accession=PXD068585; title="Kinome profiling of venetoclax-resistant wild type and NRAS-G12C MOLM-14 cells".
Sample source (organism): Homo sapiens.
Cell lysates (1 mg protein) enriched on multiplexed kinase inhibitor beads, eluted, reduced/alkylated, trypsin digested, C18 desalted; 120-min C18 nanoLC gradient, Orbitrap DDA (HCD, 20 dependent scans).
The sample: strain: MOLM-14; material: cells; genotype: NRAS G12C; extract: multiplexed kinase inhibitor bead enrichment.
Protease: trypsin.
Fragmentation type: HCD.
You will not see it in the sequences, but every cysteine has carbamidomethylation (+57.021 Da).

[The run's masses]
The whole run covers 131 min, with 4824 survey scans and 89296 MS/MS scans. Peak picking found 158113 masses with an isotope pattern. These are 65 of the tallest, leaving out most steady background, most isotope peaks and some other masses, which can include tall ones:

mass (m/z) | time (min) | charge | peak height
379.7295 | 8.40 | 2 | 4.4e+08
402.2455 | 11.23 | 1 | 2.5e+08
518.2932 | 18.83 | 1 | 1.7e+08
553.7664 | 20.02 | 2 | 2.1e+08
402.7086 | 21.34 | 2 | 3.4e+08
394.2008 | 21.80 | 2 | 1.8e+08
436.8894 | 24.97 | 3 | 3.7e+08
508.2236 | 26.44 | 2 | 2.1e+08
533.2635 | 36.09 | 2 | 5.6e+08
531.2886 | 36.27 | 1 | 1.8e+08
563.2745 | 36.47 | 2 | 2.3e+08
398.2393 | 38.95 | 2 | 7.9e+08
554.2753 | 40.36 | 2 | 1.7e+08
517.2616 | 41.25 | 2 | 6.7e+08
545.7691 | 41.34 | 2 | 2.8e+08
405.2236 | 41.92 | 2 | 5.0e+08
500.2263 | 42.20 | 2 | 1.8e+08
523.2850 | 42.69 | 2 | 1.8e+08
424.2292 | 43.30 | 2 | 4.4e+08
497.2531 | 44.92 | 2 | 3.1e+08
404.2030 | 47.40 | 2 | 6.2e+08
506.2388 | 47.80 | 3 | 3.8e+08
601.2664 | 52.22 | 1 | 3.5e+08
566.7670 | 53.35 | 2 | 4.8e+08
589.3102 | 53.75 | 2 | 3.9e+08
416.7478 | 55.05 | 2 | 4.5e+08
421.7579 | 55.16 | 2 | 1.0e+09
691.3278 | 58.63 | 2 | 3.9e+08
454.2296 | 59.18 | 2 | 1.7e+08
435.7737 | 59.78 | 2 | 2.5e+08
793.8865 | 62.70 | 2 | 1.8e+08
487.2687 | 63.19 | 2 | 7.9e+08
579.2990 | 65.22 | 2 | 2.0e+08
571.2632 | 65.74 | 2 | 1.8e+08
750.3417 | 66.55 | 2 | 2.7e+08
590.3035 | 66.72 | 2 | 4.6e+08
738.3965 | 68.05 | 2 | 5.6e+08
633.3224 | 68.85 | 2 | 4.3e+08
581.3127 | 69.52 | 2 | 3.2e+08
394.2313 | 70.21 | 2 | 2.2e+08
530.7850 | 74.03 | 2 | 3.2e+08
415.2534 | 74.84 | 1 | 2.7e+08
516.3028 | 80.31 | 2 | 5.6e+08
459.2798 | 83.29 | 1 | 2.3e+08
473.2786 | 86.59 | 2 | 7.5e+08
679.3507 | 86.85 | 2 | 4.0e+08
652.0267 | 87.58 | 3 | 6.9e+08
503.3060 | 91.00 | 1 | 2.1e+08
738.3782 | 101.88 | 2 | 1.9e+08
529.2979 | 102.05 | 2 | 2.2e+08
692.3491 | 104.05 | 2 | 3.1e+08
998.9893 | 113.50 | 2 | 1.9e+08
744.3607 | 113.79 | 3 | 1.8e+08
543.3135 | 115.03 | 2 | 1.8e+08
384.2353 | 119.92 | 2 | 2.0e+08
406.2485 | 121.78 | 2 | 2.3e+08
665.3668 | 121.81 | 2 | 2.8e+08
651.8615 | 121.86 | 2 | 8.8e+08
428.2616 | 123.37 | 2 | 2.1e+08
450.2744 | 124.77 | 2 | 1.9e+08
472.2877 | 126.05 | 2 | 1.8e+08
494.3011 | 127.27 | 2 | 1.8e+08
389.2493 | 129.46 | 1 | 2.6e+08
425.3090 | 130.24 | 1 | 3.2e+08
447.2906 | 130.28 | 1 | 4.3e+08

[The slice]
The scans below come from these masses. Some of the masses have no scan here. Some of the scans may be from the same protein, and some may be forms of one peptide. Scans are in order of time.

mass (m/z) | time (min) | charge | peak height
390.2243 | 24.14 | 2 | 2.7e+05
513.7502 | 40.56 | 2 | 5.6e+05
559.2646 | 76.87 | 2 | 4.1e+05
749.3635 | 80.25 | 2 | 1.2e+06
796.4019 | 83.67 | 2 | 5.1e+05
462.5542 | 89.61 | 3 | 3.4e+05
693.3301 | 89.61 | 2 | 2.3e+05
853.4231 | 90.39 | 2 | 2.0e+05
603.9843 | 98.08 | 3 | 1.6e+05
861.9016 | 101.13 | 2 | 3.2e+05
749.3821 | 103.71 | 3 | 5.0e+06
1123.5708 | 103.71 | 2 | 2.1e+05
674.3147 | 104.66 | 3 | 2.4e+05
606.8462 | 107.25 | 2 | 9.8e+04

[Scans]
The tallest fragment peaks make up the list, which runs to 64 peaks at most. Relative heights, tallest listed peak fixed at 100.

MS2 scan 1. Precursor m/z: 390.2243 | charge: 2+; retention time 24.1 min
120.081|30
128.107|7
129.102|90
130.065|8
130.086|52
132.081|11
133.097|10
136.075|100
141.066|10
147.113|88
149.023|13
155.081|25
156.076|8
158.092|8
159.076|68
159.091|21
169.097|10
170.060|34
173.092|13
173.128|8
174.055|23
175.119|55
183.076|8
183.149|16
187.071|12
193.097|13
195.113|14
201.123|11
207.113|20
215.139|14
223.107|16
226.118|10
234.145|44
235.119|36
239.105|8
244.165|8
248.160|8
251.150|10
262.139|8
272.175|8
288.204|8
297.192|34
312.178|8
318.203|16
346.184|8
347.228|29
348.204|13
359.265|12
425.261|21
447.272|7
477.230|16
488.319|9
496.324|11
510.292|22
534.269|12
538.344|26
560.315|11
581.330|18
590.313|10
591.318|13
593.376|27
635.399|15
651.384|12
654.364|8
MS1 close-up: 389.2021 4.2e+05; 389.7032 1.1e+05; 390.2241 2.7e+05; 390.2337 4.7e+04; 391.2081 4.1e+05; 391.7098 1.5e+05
What each peak is: [(129.102, "y1-H2O+"), (130.086, "y1-NH3+"), (147.113, "y1+"), (159.076, "a2+"), (187.071, "b2+"), (297.192, "y5++"), (348.204, "internal PHL"), (359.265, "y3+"), (447.272, "internal PHLV"), (496.324, "y4+"), (534.269, "b5+"), (593.376, "y5+")]
Plausible peptides:
  DAPHLVK, 95%
From: Ribosomal protein S6 kinase alpha-3 (RPS6KA3, P51812)

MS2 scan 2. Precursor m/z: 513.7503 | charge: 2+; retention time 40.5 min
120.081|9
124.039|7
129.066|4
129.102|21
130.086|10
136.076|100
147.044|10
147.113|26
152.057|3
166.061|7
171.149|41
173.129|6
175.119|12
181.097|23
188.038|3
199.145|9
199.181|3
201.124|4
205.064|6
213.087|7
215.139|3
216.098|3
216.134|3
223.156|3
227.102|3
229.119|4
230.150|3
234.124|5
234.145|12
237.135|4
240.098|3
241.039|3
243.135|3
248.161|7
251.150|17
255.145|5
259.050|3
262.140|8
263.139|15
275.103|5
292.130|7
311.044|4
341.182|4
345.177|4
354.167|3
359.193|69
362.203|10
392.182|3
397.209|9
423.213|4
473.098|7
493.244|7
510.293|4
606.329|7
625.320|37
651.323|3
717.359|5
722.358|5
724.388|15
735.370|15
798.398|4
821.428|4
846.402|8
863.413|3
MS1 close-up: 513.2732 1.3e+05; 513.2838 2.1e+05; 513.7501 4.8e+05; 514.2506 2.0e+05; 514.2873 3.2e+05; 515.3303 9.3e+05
What each peak is: [(129.102, "y1-H2O+"), (130.086, "y1-NH3+"), (136.076, "immonium Y"), (147.113, "y1+"), (201.124, "y2-NH3+"), (263.139, "b2+"), (423.213, "y9-H2O++"), (493.244, "y5+"), (846.402, "y9-NH3+"), (863.413, "y9+")]
Plausible peptides:
  YVPSSGMSAK, 70%
  M[Oxidation]ATTMIQSK, 5%
  anything else, 25%
From: Histone-lysine N-methyltransferase KMT5B (KMT5B, Q4FZB7), if the peptide is right

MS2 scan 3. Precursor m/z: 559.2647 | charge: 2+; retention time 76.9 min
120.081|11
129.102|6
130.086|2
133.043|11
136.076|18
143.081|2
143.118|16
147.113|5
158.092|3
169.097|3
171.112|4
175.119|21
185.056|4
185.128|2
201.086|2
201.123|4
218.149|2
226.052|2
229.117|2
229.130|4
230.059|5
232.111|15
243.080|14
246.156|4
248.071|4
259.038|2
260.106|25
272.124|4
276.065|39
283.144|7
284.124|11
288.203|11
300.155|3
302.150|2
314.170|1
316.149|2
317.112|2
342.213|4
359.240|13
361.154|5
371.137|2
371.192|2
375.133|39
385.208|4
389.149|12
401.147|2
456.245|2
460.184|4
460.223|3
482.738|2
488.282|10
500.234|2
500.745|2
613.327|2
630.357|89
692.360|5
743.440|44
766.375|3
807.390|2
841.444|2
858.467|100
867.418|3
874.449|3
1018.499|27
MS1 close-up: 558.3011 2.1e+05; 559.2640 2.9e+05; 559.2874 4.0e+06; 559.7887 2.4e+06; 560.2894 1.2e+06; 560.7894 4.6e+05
What each peak is: [(120.081, "immonium F"), (129.102, "y1-H2O+"), (130.086, "y1-NH3+"), (136.076, "immonium Y"), (147.113, "y1+"), (201.123, "y2-NH3+"), (218.149, "y2+"), (283.144, "a2+"), (692.360, "y6+"), (807.390, "y7+")]
Plausible peptides:
  YFDPEFTAK, 60%
  anything else, 40%
From: Ribosomal protein S6 kinase alpha-3 (RPS6KA3, P51812), if the peptide is right

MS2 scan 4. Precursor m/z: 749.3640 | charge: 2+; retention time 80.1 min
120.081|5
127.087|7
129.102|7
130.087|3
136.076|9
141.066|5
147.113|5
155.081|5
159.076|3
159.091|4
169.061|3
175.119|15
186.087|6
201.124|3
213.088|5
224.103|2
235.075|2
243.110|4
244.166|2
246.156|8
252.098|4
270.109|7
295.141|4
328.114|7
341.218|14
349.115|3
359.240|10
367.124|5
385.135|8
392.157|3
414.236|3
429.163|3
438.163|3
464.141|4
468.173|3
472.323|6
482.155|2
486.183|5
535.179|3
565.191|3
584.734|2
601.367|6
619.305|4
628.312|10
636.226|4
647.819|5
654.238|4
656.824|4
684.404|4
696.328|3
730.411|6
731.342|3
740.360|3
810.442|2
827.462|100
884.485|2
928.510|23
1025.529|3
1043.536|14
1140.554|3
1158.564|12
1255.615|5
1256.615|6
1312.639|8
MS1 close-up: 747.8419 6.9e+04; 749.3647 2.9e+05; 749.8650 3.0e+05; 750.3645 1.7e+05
What each peak is: [(127.087, "internal GP-CO"), (155.081, "internal GP"), (169.061, "b2-NH3+"), (175.119, "y1+"), (186.087, "b2+"), (213.088, "internal PD"), (243.110, "b3+"), (246.156, "y2+"), (270.109, "internal GPD"), (328.114, "internal PDD"), (359.240, "y3+"), (385.135, "internal GPDD"), (414.236, "y7++"), (429.163, "internal PDDT"), (438.163, "b5-NH3+"), (472.323, "y4+"), (601.367, "y5+"), (619.305, "y11-H2O++"), (628.312, "y11++"), (647.819, "y12-H2O++"), (654.238, "b7-NH3+"), (656.824, "y12++"), (730.411, "y6+"), (740.360, "prec-H2O++"), (810.442, "y7-NH3+"), (827.462, "y7+"), (928.510, "y8+"), (1025.529, "y9-H2O+"), (1043.536, "y9+"), (1140.554, "y10-H2O+"), (1158.564, "y10+"), (1255.615, "y11+"), (1256.615, "y11+ isotope"), (1312.639, "y12+")]
Plausible peptides:
  ANGPDDTPEEILAR, 99%
From: Ribosomal protein S6 kinase alpha-3 (RPS6KA3, P51812) (or a close relative)

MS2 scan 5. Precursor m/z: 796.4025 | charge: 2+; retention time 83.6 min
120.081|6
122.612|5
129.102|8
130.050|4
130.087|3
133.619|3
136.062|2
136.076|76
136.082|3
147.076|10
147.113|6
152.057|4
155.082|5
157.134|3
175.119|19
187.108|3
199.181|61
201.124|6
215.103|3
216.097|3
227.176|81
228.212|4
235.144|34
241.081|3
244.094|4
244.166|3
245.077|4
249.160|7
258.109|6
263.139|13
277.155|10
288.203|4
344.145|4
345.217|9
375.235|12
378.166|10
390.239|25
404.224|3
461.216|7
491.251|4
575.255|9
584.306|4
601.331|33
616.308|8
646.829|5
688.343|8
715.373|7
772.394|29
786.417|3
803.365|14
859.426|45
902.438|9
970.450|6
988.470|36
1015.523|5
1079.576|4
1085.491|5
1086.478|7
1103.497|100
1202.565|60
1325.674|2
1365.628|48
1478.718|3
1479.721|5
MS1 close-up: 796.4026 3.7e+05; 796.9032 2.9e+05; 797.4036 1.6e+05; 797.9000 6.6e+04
What each peak is: [(136.076, "immonium Y"), (175.119, "y1+"), (187.108, "internal VD-CO"), (199.181, "a2+"), (201.124, "internal SI"), (215.103, "internal VD"), (227.176, "b2+"), (235.144, "internal YV-CO"), (245.077, "internal DE"), (249.160, "internal LY-CO"), (263.139, "internal YV"), (277.155, "internal LY"), (288.203, "y2+"), (344.145, "internal VDE"), (375.235, "y3+"), (378.166, "internal YVD"), (390.239, "b3+"), (491.251, "internal LYVD"), (584.306, "y5-NH3+"), (601.331, "y5+"), (715.373, "y6+"), (772.394, "y7+"), (859.426, "y8+"), (988.470, "y9+"), (1085.491, "y10-H2O+"), (1086.478, "y10-NH3+"), (1103.497, "y10+"), (1202.565, "y11+"), (1365.628, "y12+"), (1478.718, "y13+")]
Plausible peptides:
  ILYVDESGNPESIR, 99%
From: Ribosomal protein S6 kinase alpha-3 (RPS6KA3, P51812)

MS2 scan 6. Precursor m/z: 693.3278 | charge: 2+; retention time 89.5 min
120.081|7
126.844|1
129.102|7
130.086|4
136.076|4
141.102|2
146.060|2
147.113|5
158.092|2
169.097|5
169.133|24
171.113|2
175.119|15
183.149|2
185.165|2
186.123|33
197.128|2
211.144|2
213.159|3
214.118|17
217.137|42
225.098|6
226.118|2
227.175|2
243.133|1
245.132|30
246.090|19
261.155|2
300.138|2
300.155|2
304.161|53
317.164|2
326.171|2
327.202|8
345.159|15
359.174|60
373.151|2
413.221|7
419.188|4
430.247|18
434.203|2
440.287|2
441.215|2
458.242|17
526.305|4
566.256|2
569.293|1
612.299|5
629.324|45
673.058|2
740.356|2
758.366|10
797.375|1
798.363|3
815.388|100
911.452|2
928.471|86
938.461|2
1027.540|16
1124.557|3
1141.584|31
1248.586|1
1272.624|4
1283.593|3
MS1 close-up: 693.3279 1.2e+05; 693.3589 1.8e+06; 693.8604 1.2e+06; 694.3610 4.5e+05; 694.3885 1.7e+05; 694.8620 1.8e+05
What each peak is: [(120.081, "immonium F"), (129.102, "y1-H2O+"), (130.086, "y1-NH3+"), (147.113, "y1+"), (225.098, "b2+"), (261.155, "y2+"), (345.159, "b6-H2O++"), (434.203, "y3-NH3+"), (566.256, "y4+"), (1248.586, "y10+")]
Plausible peptides:
  HSFFSTIDW[Trp->Kynurenin]NK, 40%
  anything else, 60%
From: Ribosomal protein S6 kinase alpha-3 (RPS6KA3, P51812), if the peptide is right

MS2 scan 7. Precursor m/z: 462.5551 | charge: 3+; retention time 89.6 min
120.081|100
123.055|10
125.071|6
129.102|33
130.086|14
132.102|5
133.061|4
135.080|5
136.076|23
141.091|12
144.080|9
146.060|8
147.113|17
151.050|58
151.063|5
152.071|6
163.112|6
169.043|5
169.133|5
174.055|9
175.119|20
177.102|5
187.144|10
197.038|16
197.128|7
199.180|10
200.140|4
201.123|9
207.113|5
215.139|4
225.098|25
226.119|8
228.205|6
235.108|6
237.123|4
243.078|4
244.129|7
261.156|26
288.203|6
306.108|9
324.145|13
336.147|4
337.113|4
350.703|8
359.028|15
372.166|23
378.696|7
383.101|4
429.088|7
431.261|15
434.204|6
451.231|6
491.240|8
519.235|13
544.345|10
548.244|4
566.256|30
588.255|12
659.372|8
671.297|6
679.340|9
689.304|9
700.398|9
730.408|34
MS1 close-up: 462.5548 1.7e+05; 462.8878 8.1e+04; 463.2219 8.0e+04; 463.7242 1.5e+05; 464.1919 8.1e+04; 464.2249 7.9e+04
What each peak is: [(120.081, "immonium F"), (129.102, "y1-H2O+"), (130.086, "y1-NH3+"), (147.113, "y1+"), (225.098, "b2+"), (226.119, "y3++"), (244.129, "y2-NH3+"), (261.156, "y2+"), (372.166, "b3+"), (434.204, "y3-NH3+"), (451.231, "y3+"), (491.240, "a4+"), (519.235, "b4+"), (548.244, "y4-H2O+"), (566.256, "y4+"), (588.255, "b5-H2O+"), (679.340, "y5+"), (689.304, "b6-H2O+")]
Plausible peptides:
  HSFFSTIDW[Trp->Kynurenin]NK, 90%
From: Ribosomal protein S6 kinase alpha-3 (RPS6KA3, P51812)

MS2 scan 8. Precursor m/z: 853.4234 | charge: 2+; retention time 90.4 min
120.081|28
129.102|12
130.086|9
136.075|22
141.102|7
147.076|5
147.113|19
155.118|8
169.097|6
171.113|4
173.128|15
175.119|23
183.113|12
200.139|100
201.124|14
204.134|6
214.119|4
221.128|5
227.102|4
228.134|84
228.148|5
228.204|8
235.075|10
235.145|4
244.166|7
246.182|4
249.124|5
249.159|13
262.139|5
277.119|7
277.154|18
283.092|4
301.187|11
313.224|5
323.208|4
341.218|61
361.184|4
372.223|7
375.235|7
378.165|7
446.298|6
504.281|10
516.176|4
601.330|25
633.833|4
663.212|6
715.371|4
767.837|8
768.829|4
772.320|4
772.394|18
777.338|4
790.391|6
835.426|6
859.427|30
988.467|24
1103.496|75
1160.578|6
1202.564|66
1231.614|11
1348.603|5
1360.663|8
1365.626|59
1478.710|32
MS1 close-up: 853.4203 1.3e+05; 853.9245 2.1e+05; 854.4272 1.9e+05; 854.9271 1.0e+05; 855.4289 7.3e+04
Relative to scan 5, the neutral mass is about 114.04 Da heavier. Shared peaks include scan 5's y5+, y6+, y7+, y8+, y9+, y10+, y12+ and y13+. Moved by the same mass: scan 5's b2+ to 341.218 (b3+ here), b3+ to 504.281 (b4+ here).
What each peak is: [(136.075, "immonium Y"), (173.128, "internal SI-CO"), (175.119, "y1+"), (183.113, "internal SI-H2O"), (200.139, "a2+"), (201.124, "internal SI"), (227.102, "internal PE"), (228.134, "b2+"), (249.159, "internal LY-CO"), (277.154, "internal LY"), (313.224, "a3+"), (323.208, "b3-H2O+"), (341.218, "b3+"), (375.235, "y3+"), (378.165, "internal YVD"), (504.281, "b4+"), (601.330, "y5+"), (715.371, "y6+"), (772.394, "y7+"), (859.427, "y8+"), (988.467, "y9+"), (1103.496, "y10+"), (1202.564, "b11+"), (1348.603, "y12-NH3+"), (1365.626, "y12+"), (1478.710, "y13+")]
Plausible peptides:
  NILYVDESGNPESIR, 99%
From: Ribosomal protein S6 kinase alpha-3 (RPS6KA3, P51812)

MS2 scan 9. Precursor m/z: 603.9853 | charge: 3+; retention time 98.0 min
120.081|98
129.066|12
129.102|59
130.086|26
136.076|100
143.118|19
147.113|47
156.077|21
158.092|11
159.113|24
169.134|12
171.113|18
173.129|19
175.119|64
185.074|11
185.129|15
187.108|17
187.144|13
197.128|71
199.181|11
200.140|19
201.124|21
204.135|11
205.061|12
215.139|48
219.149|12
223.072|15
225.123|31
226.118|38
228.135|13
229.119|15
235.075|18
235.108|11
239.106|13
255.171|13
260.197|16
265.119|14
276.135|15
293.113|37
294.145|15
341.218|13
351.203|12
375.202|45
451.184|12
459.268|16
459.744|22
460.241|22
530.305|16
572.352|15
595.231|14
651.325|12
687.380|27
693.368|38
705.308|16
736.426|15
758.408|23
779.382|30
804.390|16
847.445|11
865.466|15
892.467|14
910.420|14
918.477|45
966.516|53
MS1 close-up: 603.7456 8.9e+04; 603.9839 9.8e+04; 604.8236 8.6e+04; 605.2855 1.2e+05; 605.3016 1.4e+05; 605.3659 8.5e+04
What each peak is: [(136.076, "immonium Y"), (158.092, "y1-NH3+"), (175.119, "y1+"), (459.744, "y7++"), (460.241, "y7++ isotope"), (530.305, "y4+"), (651.325, "b5+"), (693.368, "y5+"), (779.382, "b6+"), (892.467, "b7+"), (918.477, "y7+")]
Plausible peptides:
  IVHWDQLPQYQLNR, 90%
From: Ribosomal protein S6 kinase alpha-3 (RPS6KA3, P51812)

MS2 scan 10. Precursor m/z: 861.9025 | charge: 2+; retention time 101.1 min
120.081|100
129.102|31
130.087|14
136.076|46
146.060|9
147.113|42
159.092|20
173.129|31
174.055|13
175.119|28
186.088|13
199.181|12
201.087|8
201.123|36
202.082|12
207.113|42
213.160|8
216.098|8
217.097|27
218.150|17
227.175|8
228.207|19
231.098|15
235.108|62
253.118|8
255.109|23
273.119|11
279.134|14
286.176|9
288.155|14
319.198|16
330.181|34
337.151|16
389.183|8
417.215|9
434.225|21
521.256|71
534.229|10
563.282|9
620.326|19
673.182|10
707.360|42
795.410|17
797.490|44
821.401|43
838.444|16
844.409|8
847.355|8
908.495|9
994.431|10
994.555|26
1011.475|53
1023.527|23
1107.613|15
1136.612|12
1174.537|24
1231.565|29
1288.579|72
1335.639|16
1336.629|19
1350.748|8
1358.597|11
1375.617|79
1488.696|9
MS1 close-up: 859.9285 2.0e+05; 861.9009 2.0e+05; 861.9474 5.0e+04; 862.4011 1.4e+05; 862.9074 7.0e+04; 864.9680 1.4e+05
What each peak is: [(120.081, "immonium F"), (129.102, "y1-H2O+"), (130.087, "y1-NH3+"), (136.076, "immonium Y"), (147.113, "y1+"), (159.092, "immonium W"), (201.123, "y2-NH3+"), (202.082, "internal NS"), (207.113, "a2+"), (217.097, "b2-H2O+"), (218.150, "y2+"), (235.108, "b2+"), (288.155, "internal SLS"), (319.198, "y3+"), (330.181, "b3-H2O+"), (417.215, "b4-H2O+"), (434.225, "y4+"), (521.256, "y5+"), (620.326, "y6+"), (707.360, "y7+"), (821.401, "y8+"), (1011.475, "y9+"), (1174.537, "y10+"), (1231.565, "y11+"), (1288.579, "y12+"), (1358.597, "y13-NH3+"), (1375.617, "y13+"), (1488.696, "y14+")]
Plausible peptides:
  FSLSGGYW[Trp->Kynurenin]NSVSDTAK, 90%
From: Ribosomal protein S6 kinase alpha-3 (RPS6KA3, P51812)

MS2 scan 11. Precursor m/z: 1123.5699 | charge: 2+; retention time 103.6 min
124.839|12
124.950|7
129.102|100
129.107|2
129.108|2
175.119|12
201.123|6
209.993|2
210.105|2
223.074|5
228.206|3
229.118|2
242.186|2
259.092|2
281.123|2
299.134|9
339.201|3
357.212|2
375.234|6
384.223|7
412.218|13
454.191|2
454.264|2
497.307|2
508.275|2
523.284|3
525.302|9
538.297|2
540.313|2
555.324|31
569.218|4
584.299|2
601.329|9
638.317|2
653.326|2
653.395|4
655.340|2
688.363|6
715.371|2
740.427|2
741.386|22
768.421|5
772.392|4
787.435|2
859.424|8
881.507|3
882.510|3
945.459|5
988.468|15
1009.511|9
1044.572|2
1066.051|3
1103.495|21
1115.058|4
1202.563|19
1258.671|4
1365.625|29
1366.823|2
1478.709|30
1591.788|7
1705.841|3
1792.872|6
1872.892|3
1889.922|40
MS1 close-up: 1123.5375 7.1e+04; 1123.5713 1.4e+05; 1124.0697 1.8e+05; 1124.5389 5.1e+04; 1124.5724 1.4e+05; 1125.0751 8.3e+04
Against scan 8, this peptide measures about 540.29 Da heavier. The peaks in common include scan 8's y5+, y6+, y7+, y8+, y9+, y10+, y12+ and y13+. Moved by the same mass: that scan's b2+ to 768.421 (b7+ here), b3+ to 881.507 (b8+ here), b4+ to 1044.572 (b9+ here).
What each peak is: [(175.119, "y1+"), (201.123, "a2+"), (229.118, "b2+"), (242.186, "internal LK"), (281.123, "internal PSN-H2O"), (299.134, "internal PSN"), (339.201, "b3-H2O+"), (357.212, "b3+"), (375.234, "y3+"), (412.218, "internal PSNI"), (454.264, "b4+"), (523.284, "b5-H2O+"), (525.302, "internal PSNIL"), (584.299, "y5-NH3+"), (601.329, "y5+"), (638.317, "b6-NH3+"), (655.340, "b6+"), (688.363, "internal PSNILY"), (715.371, "y6+"), (740.427, "a7+"), (768.421, "b7+"), (772.392, "y7+"), (859.424, "y8+"), (881.507, "b8+"), (882.510, "b8+ isotope"), (945.459, "y17++"), (988.468, "y9+"), (1009.511, "y18++"), (1044.572, "b9+"), (1066.051, "y19++"), (1103.495, "y10+"), (1115.058, "prec-NH3++"), (1202.563, "y11+"), (1258.671, "b11+"), (1365.625, "y12+"), (1478.709, "y13+"), (1591.788, "y14+"), (1705.841, "y15+"), (1792.872, "y16+"), (1872.892, "y17-NH3+"), (1889.922, "y17+")]
Plausible peptides:
  DLKPSNILYVDESGNPESIR, 99%
From: Ribosomal protein S6 kinase alpha-3 (RPS6KA3, P51812)

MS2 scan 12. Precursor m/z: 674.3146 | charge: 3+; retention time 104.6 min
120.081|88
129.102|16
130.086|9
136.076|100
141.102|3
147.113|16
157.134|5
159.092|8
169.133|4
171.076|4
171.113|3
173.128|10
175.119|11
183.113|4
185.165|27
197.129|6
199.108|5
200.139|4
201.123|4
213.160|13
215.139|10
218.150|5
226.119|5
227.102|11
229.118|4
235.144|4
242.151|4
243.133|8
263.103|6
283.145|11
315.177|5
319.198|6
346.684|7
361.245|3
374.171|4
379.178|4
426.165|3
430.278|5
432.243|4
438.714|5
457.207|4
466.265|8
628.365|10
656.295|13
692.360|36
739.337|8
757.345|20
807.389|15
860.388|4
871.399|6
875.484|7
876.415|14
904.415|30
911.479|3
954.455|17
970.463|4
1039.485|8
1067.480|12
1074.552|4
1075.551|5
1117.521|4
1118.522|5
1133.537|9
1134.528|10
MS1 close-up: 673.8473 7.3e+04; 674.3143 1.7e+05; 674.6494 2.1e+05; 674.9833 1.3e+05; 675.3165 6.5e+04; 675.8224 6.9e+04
What each peak is: [(120.081, "immonium F"), (129.102, "y1-H2O+"), (130.086, "y1-NH3+"), (136.076, "immonium Y"), (147.113, "y1+"), (199.108, "internal PE-CO"), (200.139, "y2-H2O+"), (201.123, "y2-NH3+"), (218.150, "y2+"), (227.102, "internal PE"), (263.103, "internal FD"), (315.177, "b3+"), (319.198, "y3+"), (346.684, "y6++"), (374.171, "internal PEF"), (379.178, "b7++"), (426.165, "internal YFD"), (466.265, "y4+"), (656.295, "b6+"), (692.360, "y6+"), (739.337, "b7-H2O+"), (757.345, "b7+"), (807.389, "y7+"), (876.415, "a8+"), (904.415, "b8+"), (954.455, "y8+"), (1039.485, "a9+"), (1067.480, "b9+"), (1117.521, "y9+"), (1118.522, "y9+ isotope")]
Plausible peptides:
  TGRPEDTFYFDPEFTAK, 99%
From: Ribosomal protein S6 kinase alpha-3 (RPS6KA3, P51812)

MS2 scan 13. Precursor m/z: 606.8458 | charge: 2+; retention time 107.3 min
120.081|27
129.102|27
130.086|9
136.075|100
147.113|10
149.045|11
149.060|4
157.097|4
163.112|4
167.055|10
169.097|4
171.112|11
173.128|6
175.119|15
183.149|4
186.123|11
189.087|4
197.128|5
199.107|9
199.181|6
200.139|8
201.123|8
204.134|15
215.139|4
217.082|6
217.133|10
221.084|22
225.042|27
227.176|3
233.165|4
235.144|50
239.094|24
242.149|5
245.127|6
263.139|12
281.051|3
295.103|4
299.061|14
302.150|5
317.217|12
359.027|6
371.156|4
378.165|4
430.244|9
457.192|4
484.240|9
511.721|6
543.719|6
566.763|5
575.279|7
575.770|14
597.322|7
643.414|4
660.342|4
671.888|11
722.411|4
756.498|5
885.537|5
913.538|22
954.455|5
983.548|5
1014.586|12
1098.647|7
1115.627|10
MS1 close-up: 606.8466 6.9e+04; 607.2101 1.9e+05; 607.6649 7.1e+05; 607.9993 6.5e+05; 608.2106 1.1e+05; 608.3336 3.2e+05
What each peak is: [(171.112, "a2+"), (175.119, "y1+"), (199.107, "b2+"), (457.192, "b4+"), (643.414, "y5+"), (756.498, "y6+"), (885.537, "y7+"), (1014.586, "y8+"), (1115.627, "y9+")]
Plausible peptides:
  PTEEIEILLR, 90%
From: Ribosomal protein S6 kinase alpha-3 (RPS6KA3, P51812)

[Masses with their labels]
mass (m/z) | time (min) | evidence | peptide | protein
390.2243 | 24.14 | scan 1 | DAPHLVK | RPS6KA3
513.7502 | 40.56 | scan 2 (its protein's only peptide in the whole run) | YVPSSGMSAK (uncertain) | KMT5B, if the peptide is right (rests on one peptide)
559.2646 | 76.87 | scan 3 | YFDPEFTAK (uncertain) | RPS6KA3, if the peptide is right
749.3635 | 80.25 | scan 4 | ANGPDDTPEEILAR | RPS6KA3 (or a close relative)
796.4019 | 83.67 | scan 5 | ILYVDESGNPESIR | RPS6KA3
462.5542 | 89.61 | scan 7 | HSFFSTIDW[Trp->Kynurenin]NK | RPS6KA3
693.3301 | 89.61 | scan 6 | HSFFSTIDW[Trp->Kynurenin]NK (only a guess) | RPS6KA3, if the peptide is right
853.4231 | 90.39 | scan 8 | NILYVDESGNPESIR | RPS6KA3
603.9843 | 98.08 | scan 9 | IVHWDQLPQYQLNR | RPS6KA3
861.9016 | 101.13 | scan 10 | FSLSGGYW[Trp->Kynurenin]NSVSDTAK | RPS6KA3
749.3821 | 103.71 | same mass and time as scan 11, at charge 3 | DLKPSNILYVDESGNPESIR | RPS6KA3
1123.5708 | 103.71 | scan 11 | DLKPSNILYVDESGNPESIR | RPS6KA3
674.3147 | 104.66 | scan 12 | TGRPEDTFYFDPEFTAK | RPS6KA3
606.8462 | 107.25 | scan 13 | PTEEIEILLR | RPS6KA3

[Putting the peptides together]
- Scans 1, 4, 5, 7, 8, 9, 10, 11, 12 and 13: 10 peptides of Ribosomal protein S6 kinase alpha-3 (RPS6KA3, P51812). These scans cover residues 324-334, 348-364, 460-469, 539-558, 619-632, 638-653, 679-692 and 694-700 of its 740 residues. 1 of the peptides could also come from a close relative. Scans 3 and 6 may belong here too.